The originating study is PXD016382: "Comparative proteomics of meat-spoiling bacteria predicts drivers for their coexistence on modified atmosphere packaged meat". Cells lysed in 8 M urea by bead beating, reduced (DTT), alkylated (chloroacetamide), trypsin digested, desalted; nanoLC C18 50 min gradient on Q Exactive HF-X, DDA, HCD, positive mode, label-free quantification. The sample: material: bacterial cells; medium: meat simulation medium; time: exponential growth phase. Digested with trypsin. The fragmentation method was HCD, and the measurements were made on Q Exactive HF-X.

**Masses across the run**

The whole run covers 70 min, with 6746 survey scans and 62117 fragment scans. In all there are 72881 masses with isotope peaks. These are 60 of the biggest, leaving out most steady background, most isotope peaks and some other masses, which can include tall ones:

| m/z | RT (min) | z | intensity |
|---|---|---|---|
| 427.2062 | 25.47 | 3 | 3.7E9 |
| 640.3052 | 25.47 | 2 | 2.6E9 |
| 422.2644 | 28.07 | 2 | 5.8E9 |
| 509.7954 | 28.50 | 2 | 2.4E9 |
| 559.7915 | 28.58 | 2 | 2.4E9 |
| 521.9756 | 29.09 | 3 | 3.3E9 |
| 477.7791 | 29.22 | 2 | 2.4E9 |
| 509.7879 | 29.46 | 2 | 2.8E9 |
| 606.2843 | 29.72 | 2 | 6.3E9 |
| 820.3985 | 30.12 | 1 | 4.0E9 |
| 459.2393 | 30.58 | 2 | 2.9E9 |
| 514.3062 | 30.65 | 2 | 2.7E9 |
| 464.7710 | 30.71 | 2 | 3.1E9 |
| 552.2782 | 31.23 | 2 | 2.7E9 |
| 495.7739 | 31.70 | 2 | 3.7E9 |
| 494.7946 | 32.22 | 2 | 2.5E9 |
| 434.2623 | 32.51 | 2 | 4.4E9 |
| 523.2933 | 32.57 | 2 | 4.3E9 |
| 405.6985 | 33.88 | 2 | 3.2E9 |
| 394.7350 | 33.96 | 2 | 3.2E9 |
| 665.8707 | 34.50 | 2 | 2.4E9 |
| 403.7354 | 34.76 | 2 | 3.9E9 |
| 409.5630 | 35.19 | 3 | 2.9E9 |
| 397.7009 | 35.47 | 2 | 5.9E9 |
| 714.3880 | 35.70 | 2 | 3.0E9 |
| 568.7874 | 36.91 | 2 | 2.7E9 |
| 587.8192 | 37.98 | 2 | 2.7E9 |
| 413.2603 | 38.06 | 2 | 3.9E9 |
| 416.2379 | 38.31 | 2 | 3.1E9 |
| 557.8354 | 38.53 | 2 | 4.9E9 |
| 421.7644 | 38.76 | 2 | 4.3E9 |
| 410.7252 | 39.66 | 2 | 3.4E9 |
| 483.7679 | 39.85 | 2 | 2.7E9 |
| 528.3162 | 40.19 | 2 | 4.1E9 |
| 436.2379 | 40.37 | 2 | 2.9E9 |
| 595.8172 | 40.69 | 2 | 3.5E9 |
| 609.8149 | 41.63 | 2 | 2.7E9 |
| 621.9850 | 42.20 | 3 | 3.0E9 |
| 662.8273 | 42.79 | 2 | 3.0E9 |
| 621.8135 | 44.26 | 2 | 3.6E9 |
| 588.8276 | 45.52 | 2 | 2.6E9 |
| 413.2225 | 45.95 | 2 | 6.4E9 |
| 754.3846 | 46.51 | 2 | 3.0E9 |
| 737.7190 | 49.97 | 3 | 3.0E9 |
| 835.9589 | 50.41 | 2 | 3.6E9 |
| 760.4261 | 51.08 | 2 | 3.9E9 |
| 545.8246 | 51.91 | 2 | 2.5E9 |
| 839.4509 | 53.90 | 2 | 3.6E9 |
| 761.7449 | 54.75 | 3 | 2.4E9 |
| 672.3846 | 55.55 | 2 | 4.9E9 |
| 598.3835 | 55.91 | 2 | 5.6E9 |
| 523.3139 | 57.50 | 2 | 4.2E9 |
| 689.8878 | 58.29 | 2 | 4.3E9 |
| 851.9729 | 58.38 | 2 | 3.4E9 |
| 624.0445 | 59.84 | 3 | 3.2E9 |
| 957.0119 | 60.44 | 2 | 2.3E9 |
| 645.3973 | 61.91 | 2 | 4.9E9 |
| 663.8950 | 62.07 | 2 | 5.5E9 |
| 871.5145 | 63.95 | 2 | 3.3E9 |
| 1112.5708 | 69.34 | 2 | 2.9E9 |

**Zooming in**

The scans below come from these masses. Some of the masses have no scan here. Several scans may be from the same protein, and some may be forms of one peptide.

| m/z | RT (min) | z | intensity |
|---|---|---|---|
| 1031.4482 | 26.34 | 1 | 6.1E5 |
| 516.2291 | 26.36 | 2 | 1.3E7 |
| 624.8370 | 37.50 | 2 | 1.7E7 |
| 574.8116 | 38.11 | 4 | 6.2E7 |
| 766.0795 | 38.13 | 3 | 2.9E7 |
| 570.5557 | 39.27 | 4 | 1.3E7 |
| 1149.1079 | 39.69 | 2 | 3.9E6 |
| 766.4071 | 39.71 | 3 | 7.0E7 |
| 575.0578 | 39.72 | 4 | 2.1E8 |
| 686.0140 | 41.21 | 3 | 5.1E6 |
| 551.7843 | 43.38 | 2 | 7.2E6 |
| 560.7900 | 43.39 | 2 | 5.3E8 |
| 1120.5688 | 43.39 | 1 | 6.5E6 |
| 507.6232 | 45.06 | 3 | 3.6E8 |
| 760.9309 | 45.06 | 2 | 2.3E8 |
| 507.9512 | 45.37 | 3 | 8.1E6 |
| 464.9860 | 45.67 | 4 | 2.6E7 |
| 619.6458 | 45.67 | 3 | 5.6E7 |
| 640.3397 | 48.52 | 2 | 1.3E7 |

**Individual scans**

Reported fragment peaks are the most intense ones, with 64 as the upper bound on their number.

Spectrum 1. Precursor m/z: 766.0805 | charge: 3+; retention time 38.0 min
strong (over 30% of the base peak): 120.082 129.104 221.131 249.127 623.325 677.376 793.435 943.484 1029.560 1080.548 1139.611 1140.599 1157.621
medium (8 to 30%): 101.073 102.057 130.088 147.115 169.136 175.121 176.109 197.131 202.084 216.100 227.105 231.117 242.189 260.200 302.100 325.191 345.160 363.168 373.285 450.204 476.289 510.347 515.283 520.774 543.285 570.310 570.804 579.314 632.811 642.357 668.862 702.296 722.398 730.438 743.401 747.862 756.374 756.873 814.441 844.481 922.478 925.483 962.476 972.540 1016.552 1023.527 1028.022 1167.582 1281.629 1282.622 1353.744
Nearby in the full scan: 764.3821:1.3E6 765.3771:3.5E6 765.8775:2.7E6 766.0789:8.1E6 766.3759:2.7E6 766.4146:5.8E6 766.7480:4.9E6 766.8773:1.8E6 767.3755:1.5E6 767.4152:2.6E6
Matches:
  LKDGEVTAEPVQGQNGYHIIK, 0.99
Fragment matches: 147.12 y1 | 260.20 y2 | 373.29 y3 | 510.35 y4 | 730.44 y6 | 844.48 y7 | 972.54 y8 | 1029.56 y9 | 515.28 y9++ | 1157.62 y10 | 579.31 y10++ | 1353.74 y12 | 677.38 y12++ | 1028.02 y19++ | 242.19 b2 | 543.29 b5 | 642.36 b6 | 743.40 b7 | 814.44 b8 | 943.48 b9 | 520.77 b10++ | 1139.61 b11 | 570.31 b11++ | 962.48 b18++ | 129.10 y1-H2O | 130.09 y1-NH3 | 1140.60 y10-NH3 | 570.80 y10-NH3++ | 668.86 y12-NH3++ | 925.48 b9-H2O | 169.14 int. PV-CO | 197.13 int. PV | 227.11 int. EP | 302.10 int. DGE | 325.19 int. PVQ | 101.07 immonium Q | 102.06 immonium E
Apparently also in the isolation window: FTNSGTEAVM[Oxidation]STIR, 2+, precursor 765.38. Ions: 175.12 y1 | 249.13 b2 | 363.17 b3 | 450.20 b4 | 476.29 y4 | 623.33 y5 | 722.40 y6 | 793.44 y7 | 922.48 y8 | 1023.53 y9 | 1080.55 y10 | 1167.58 y11 | 1281.63 y12

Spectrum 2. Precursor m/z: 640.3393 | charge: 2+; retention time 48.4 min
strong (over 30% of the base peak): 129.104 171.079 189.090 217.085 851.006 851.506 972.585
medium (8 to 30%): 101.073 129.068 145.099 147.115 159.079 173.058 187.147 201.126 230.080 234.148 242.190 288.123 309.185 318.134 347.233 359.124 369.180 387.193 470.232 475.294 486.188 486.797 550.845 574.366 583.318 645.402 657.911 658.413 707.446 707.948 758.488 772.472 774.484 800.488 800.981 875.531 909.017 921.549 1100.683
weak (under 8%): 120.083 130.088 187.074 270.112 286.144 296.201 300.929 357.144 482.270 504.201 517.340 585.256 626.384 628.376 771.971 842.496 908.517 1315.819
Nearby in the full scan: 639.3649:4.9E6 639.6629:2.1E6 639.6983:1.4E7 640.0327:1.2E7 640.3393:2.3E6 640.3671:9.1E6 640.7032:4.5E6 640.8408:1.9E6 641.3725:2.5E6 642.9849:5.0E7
Matches:
  DNEYIQSVLAK, 0.90
Fragment matches: 147.12 y1 | 517.34 y5 | 645.40 y6 | 758.49 y7 | 921.55 y8 | 230.08 b2 | 359.12 b3 | 129.10 y1-H2O | 130.09 y1-NH3 | 201.13 y2-NH3 | 628.38 y6-NH3 | 101.07 immonium Q

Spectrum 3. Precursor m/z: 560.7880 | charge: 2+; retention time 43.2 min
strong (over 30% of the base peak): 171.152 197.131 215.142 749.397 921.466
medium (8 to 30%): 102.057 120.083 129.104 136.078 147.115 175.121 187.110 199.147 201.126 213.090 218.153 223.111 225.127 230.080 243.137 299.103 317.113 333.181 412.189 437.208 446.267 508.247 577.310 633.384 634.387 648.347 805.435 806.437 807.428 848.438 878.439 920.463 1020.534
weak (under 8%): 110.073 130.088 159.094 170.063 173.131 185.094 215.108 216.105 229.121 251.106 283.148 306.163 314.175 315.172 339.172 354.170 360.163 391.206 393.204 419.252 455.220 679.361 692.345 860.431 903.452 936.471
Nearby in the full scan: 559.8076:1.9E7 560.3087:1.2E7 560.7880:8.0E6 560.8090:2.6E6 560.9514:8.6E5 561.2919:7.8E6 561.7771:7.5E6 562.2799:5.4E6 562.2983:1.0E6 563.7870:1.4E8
Matches:
  ELETAMLDAK, 0.99
Fragment matches: 147.12 y1 | 218.15 y2 | 333.18 y3 | 446.27 y4 | 577.31 y5 | 648.35 y6 | 749.40 y7 | 878.44 y8 | 243.14 b2 | 129.10 y1-H2O | 130.09 y1-NH3 | 201.13 y2-NH3 | 315.17 y3-H2O | 860.43 y8-H2O | 225.13 b2-H2O | 354.17 b3-H2O | 455.22 b4-H2O | 102.06 a1 | 215.14 a2 | 360.16 int. MLD
Apparently also in the isolation window: VVDGDTIIMR, 2+, precursor 559.81. Ions: 175.12 y1 | 199.15 b2 | 306.16 y2 | 314.18 b3 | 419.25 y3 | 633.38 y5 | 805.44 y7 | 920.46 y8

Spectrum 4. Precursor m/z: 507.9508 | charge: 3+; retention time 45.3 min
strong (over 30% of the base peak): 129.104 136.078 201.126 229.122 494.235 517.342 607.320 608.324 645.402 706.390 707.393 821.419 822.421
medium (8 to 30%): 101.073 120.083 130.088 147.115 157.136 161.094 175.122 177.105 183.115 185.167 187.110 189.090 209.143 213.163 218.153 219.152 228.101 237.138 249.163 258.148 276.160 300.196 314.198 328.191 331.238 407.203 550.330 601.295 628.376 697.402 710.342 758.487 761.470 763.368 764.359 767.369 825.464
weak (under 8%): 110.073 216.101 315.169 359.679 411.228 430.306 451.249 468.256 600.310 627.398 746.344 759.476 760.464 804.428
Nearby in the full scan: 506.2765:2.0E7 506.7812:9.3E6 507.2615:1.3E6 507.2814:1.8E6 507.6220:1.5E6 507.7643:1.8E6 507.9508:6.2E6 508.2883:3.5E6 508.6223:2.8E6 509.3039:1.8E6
Relative to scan 2, the neutral mass is about 242.17 Da heavier. The peaks in common include scan 2's y1, y5, y6 and y7. Moved by the same mass: that scan's b3 to 601.30 (b5 here).
Matches:
  LKDN[Deamidated]EYIQSVLAK, 0.90
Fragment matches: 147.12 y1 | 218.15 y2 | 331.24 y3 | 430.31 y4 | 517.34 y5 | 645.40 y6 | 758.49 y7 | 601.30 b5 | 764.36 b6 | 129.10 y1-H2O | 130.09 y1-NH3 | 201.13 y2-NH3 | 627.40 y6-H2O | 628.38 y6-NH3 | 314.20 y6-H2O++ | 746.34 b6-H2O | 300.20 int. SVL | 315.17 int. QSV | 101.07 immonium Q | 136.08 immonium Y

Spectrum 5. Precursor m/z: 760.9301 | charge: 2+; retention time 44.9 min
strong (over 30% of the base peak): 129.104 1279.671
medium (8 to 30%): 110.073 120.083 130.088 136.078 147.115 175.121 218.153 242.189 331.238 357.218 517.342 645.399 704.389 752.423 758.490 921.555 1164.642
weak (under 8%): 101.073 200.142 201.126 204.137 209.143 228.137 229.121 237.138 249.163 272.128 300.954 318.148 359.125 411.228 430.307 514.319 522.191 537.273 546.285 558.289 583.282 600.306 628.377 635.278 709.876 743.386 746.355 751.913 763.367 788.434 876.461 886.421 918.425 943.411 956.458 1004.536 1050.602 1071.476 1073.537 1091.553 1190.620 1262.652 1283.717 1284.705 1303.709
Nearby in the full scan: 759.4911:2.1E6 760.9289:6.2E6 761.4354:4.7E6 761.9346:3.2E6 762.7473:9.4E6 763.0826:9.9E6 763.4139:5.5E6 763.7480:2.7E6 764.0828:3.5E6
Compared with scan 4, this peptide measures about 0.98 Da lighter. Recurring here: that scan's y1, y2, y3, y4, y5, y6 and y7. Shifted by that mass: scan 4's b5 to 600.31, b6 to 763.37.
Matches:
  LKDNEYIQSVLAK, 0.99
Fragment matches: 147.12 y1 | 218.15 y2 | 331.24 y3 | 430.31 y4 | 517.34 y5 | 645.40 y6 | 758.49 y7 | 921.56 y8 | 1050.60 y9 | 1164.64 y10 | 1279.67 y11 | 704.39 y12++ | 242.19 b2 | 357.22 b3 | 600.31 b5 | 763.37 b6 | 876.46 b7 | 1091.55 b9 | 546.29 b9++ | 1190.62 b10 | 1303.71 b11 | 129.10 y1-H2O | 130.09 y1-NH3 | 200.14 y2-H2O | 201.13 y2-NH3 | 628.38 y6-NH3 | 1262.65 y11-NH3 | 583.28 b5-NH3 | 1073.54 b9-H2O | 537.27 b9-H2O++ | 752.42 prec-NH3++ | 359.13 int. DNE | 522.19 int. DNEY | 101.07 immonium Q | 136.08 immonium Y

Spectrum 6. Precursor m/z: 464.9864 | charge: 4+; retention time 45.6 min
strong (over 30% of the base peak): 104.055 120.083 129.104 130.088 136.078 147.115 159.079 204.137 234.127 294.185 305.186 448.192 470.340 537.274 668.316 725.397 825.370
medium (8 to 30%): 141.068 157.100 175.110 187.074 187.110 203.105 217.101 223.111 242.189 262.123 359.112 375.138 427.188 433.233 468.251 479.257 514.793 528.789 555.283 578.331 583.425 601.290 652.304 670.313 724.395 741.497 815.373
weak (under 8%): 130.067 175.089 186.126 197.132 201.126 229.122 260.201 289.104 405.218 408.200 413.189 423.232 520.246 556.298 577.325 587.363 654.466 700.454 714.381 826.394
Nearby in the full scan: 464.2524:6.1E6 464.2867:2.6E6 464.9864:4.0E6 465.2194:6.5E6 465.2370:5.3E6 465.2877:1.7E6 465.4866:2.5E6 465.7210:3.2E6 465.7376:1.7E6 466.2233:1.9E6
Matches:
  IKDEDLKDVMDSYTGK, 0.99
Fragment matches: 147.12 y1 | 204.14 y2 | 305.19 y3 | 468.25 y4 | 555.28 y5 | 670.31 y6 | 242.19 b2 | 601.29 b5 | 714.38 b6 | 479.26 b8++ | 528.79 b9++ | 129.10 y1-H2O | 130.09 y1-NH3 | 186.13 y2-H2O | 187.11 y2-NH3 | 537.27 y5-H2O | 652.30 y6-H2O | 104.06 immonium M | 136.08 immonium Y

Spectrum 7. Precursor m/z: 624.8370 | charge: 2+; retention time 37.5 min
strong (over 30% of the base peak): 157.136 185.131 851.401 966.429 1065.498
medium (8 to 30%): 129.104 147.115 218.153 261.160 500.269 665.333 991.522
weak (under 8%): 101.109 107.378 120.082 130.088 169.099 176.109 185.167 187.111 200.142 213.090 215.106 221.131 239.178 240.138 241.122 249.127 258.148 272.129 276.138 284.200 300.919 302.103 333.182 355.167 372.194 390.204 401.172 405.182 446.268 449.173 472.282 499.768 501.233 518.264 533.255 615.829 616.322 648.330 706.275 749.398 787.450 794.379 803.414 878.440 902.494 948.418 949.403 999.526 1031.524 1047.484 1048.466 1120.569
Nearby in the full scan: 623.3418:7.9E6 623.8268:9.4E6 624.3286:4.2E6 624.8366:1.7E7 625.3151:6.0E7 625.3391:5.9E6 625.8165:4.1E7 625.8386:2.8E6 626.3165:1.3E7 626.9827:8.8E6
Against scan 3, this peptide measures about 128.10 Da heavier. Shared peaks include scan 3's y1, y2, y3, y4, y7 and y8.
Matches:
  KELETAMLDAK, 0.99
Fragment matches: 147.12 y1 | 218.15 y2 | 333.18 y3 | 446.27 y4 | 749.40 y7 | 878.44 y8 | 991.52 y9 | 1120.57 y10 | 258.15 b2 | 803.41 b7 | 1031.52 b9 | 129.10 y1-H2O | 130.09 y1-NH3 | 200.14 y2-H2O | 240.14 b2-H2O | 241.12 b2-NH3 | 101.11 a1 | 615.83 prec-H2O++ | 616.32 prec-NH3++
Apparently also in the isolation window: AIVDGEFQENK, 2+, precursor 625.31. Ions: 185.13 b2 | 261.16 y2 | 284.20 b3 | 390.20 y3 | 518.26 y4 | 665.33 y5 | 794.38 y6 | 851.40 y7 | 966.43 y8 | 1065.50 y9

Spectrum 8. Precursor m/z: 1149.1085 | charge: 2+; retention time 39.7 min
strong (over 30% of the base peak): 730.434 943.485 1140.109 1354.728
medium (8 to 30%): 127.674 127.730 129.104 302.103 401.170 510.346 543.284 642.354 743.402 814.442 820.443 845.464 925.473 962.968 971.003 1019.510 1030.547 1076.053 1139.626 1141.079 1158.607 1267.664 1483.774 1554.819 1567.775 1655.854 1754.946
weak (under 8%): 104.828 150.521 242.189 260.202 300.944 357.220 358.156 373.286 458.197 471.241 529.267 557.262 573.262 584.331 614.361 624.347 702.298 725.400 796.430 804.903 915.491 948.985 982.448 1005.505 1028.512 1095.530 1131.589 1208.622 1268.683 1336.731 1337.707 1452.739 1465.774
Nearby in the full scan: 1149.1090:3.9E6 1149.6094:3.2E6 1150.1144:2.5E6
Against scan 1, this peptide measures about 0.98 Da heavier. The peaks in common include that scan's b6, b7, b8, b9, y2, y3, y4 and y6. Moved by the same mass, divided by the ion's charge: that scan's b18++ to 962.97, y7 to 845.46, y9 to 1030.55, y10 to 1158.61, y12 to 1354.73.
Matches:
  LKDGEVTAEPVQGQN[Deamidated]GYHIIK, 0.99
Fragment matches: 260.20 y2 | 373.29 y3 | 510.35 y4 | 730.43 y6 | 845.46 y7 | 1030.55 y9 | 1158.61 y10 | 1354.73 y12 | 1483.77 y13 | 1554.82 y14 | 1655.85 y15 | 971.00 y18++ | 1028.51 y19++ | 242.19 b2 | 357.22 b3 | 543.28 b5 | 642.35 b6 | 743.40 b7 | 814.44 b8 | 943.49 b9 | 1267.66 b12 | 1452.74 b14 | 1567.78 b15 | 962.97 b18++ | 1019.51 b19++ | 1076.05 b20++ | 129.10 y1-H2O | 1337.71 y12-NH3 | 1465.77 y13-H2O | 624.35 b6-H2O | 796.43 b8-H2O | 925.47 b9-H2O | 614.36 a6 | 915.49 a9 | 1140.11 prec-H2O++ | 302.10 int. DGE | 358.16 int. GYH | 401.17 int. DGEV | 471.24 int. GYHI

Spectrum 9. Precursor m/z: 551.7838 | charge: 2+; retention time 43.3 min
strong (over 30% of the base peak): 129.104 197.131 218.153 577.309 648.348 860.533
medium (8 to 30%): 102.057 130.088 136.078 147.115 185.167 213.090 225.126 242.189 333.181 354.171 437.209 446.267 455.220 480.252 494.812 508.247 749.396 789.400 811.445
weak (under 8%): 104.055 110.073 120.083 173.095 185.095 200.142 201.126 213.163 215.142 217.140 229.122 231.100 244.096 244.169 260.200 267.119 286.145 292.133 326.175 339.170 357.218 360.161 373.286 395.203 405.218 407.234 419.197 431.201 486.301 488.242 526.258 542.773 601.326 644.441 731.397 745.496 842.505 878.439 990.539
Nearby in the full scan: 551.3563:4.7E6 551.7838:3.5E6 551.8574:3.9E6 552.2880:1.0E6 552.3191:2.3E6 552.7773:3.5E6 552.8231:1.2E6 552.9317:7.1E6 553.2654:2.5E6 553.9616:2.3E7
Relative to scan 3, this peptide measures about 18.01 Da lighter. Shared peaks include scan 3's y1, y2, y3, y4, y5, y6, y7 and y8. Shifted by that mass: that scan's b2 to 225.13.
Matches:
  [Glu->pyro-Glu]-ELETAMLDAK, 0.75
Fragment matches: 147.12 y1 | 218.15 y2 | 333.18 y3 | 446.27 y4 | 577.31 y5 | 648.35 y6 | 749.40 y7 | 878.44 y8 | 225.13 b2 | 354.17 b3 | 455.22 b4 | 526.26 b5 | 129.10 y1-H2O | 130.09 y1-NH3 | 200.14 y2-H2O | 201.13 y2-NH3 | 437.21 b4-H2O | 508.25 b5-H2O | 197.13 a2 | 326.18 a3 | 542.77 prec-H2O++ | 173.10 int. TA | 213.09 int. ET-H2O | 229.12 int. LD | 231.10 int. ET | 360.16 int. MLD | 431.20 int. AMLD | 102.06 immonium E | 104.06 immonium M

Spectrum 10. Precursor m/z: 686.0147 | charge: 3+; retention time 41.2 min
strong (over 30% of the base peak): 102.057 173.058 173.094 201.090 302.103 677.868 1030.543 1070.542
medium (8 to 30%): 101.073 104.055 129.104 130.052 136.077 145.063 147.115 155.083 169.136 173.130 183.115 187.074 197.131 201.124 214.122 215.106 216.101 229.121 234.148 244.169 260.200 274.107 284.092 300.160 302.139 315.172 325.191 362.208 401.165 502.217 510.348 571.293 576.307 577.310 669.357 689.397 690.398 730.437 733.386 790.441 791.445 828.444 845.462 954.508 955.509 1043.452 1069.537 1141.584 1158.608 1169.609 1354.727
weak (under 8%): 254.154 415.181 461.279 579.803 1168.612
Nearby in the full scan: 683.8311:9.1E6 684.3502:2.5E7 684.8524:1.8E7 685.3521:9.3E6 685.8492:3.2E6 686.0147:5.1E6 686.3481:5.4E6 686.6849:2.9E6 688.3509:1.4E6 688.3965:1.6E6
Relative to scan 8, the neutral mass is about 241.18 Da lighter. The peaks in common include that scan's y2, y4, y6, y7, y9, y10 and y12. Moved by the same mass: scan 8's b5 to 302.10 (b3 here), b7 to 502.22 (b5 here).
Matches:
  DGEVTAEPVQGQN[Deamidated]GYHIIK, 0.99
Fragment matches: 147.12 y1 | 260.20 y2 | 510.35 y4 | 730.44 y6 | 845.46 y7 | 1030.54 y9 | 1158.61 y10 | 579.80 y10++ | 1354.73 y12 | 677.87 y12++ | 828.44 y15++ | 173.06 b2 | 302.10 b3 | 502.22 b5 | 129.10 y1-H2O | 1141.58 y10-NH3 | 571.29 y10-NH3++ | 669.36 y12-NH3++ | 733.39 y13-H2O++ | 284.09 b3-H2O | 145.06 a2 | 274.11 a3 | 302.14 int. TAE | 325.19 int. PVQ | 101.07 immonium Q | 102.06 immonium E | 136.08 immonium Y

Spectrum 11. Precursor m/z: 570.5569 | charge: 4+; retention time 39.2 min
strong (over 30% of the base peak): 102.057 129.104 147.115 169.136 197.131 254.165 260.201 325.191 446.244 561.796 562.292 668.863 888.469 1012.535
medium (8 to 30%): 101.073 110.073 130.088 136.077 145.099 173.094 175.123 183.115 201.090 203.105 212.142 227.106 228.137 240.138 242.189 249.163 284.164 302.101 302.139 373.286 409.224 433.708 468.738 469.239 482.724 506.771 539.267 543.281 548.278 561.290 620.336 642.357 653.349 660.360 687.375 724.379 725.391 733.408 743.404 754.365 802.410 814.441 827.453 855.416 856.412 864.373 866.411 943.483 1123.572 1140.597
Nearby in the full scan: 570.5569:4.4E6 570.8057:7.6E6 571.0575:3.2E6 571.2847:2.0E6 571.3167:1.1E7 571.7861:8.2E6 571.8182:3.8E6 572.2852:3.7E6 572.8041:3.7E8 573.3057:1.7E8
Compared with scan 1, the neutral mass is about 17.02 Da lighter. Recurring here: that scan's b5, b6, b7, b8, b9, y1, y2 and y3. Moved by the same mass, divided by the ion's charge: that scan's y7 to 827.45, y9 to 1012.54, y9++ to 506.77, y10 to 1140.60, y12++ to 668.86.
Matches:
  LKDGEVTAEPVQGQN[Ammonia-loss]GYHIIK, 0.60
  LKDGEVTAEPVQGQ[Ammonia-loss]NGYHIIK, 0.10
Localization is not certain.
Fragment matches, taking the likeliest candidate: 147.12 y1 | 260.20 y2 | 373.29 y3 | 827.45 y7 | 1012.54 y9 | 506.77 y9++ | 1140.60 y10 | 620.34 y11++ | 668.86 y12++ | 446.24 y12+++ | 242.19 b2 | 543.28 b5 | 642.36 b6 | 743.40 b7 | 814.44 b8 | 943.48 b9 | 129.10 y1-H2O | 130.09 y1-NH3 | 1123.57 y10-NH3 | 562.29 y10-NH3++ | 724.38 y13-H2O++ | 725.39 b7-H2O | 561.80 b11-NH3++ | 145.10 int. TA-CO | 169.14 int. PV-CO | 173.09 int. TA | 197.13 int. PV | 201.09 int. AE | 227.11 int. EP | 228.14 int. VQ | 302.10 int. DGE | 302.14 int. TAE | 325.19 int. PVQ | 101.07 immonium Q | 102.06 immonium E | 110.07 immonium H | 136.08 immonium Y

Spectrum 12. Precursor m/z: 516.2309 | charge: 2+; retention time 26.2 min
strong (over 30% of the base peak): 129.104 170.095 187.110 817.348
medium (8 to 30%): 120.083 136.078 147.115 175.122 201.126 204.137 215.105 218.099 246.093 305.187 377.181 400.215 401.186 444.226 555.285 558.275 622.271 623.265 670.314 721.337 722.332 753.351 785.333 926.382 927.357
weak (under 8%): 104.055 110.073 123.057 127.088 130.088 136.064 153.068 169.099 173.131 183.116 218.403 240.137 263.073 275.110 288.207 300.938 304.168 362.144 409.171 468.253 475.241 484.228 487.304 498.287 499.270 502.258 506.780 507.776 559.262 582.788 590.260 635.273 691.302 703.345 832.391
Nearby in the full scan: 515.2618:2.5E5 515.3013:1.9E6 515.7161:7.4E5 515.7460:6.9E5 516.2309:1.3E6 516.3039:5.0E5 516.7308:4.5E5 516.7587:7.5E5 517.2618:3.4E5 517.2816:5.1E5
Against scan 6, this peptide measures about 825.47 Da lighter. Recurring here: scan 6's y1, y2, y3, y4, y5 and y6.
Matches:
  DVM[Oxidation]DSYTGK, 0.99
Fragment matches: 147.12 y1 | 204.14 y2 | 305.19 y3 | 468.25 y4 | 555.29 y5 | 670.31 y6 | 817.35 y7 | 215.11 b2 | 362.14 b3 | 129.10 y1-H2O | 130.09 y1-NH3 | 753.35 y7-CH4SO | 187.11 a2 | 484.23 prec-CH4SO++ | 104.06 immonium M | 136.08 immonium Y

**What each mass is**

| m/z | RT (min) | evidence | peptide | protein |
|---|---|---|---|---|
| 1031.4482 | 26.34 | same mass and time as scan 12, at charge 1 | DVM[Oxidation]DSYTGK | prsA |
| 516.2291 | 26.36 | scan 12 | DVM[Oxidation]DSYTGK | prsA |
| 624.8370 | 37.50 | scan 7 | KELETAMLDAK | prsA |
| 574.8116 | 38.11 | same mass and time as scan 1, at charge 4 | LKDGEVTAEPVQGQNGYHIIK | prsA |
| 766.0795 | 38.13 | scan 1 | LKDGEVTAEPVQGQNGYHIIK | prsA |
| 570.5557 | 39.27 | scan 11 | LKDGEVTAEPVQGQN[Ammonia-loss]GYHIIK (uncertain) | prsA, if the peptide is right |
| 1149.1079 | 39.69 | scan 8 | LKDGEVTAEPVQGQN[Deamidated]GYHIIK | prsA |
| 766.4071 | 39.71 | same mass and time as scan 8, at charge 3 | LKDGEVTAEPVQGQN[Deamidated]GYHIIK | prsA |
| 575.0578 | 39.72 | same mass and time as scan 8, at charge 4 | LKDGEVTAEPVQGQN[Deamidated]GYHIIK | prsA |
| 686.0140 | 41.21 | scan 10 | DGEVTAEPVQGQN[Deamidated]GYHIIK | prsA |
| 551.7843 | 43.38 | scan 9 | [Glu->pyro-Glu]-ELETAMLDAK (uncertain) | prsA, if the peptide is right |
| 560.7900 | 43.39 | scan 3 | ELETAMLDAK | prsA |
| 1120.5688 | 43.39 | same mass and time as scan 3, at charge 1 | ELETAMLDAK | prsA |
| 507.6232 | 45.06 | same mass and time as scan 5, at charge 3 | LKDNEYIQSVLAK | prsA |
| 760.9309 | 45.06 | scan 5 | LKDNEYIQSVLAK | prsA |
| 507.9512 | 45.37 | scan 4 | LKDN[Deamidated]EYIQSVLAK | prsA |
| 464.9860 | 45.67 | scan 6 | IKDEDLKDVMDSYTGK | prsA |
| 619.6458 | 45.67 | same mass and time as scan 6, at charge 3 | IKDEDLKDVMDSYTGK | prsA |
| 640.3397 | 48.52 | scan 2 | DNEYIQSVLAK | prsA |

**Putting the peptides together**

- Scans 1, 2, 3, 4, 5, 6, 7, 8, 10 and 12: 8 peptides of Foldase protein PrsA (prsA, A0A2R7ZZU4). These scans cover residues 204-224, 239-262 and 271-286 of its 307 residues. Scans 9 and 11 may belong here too.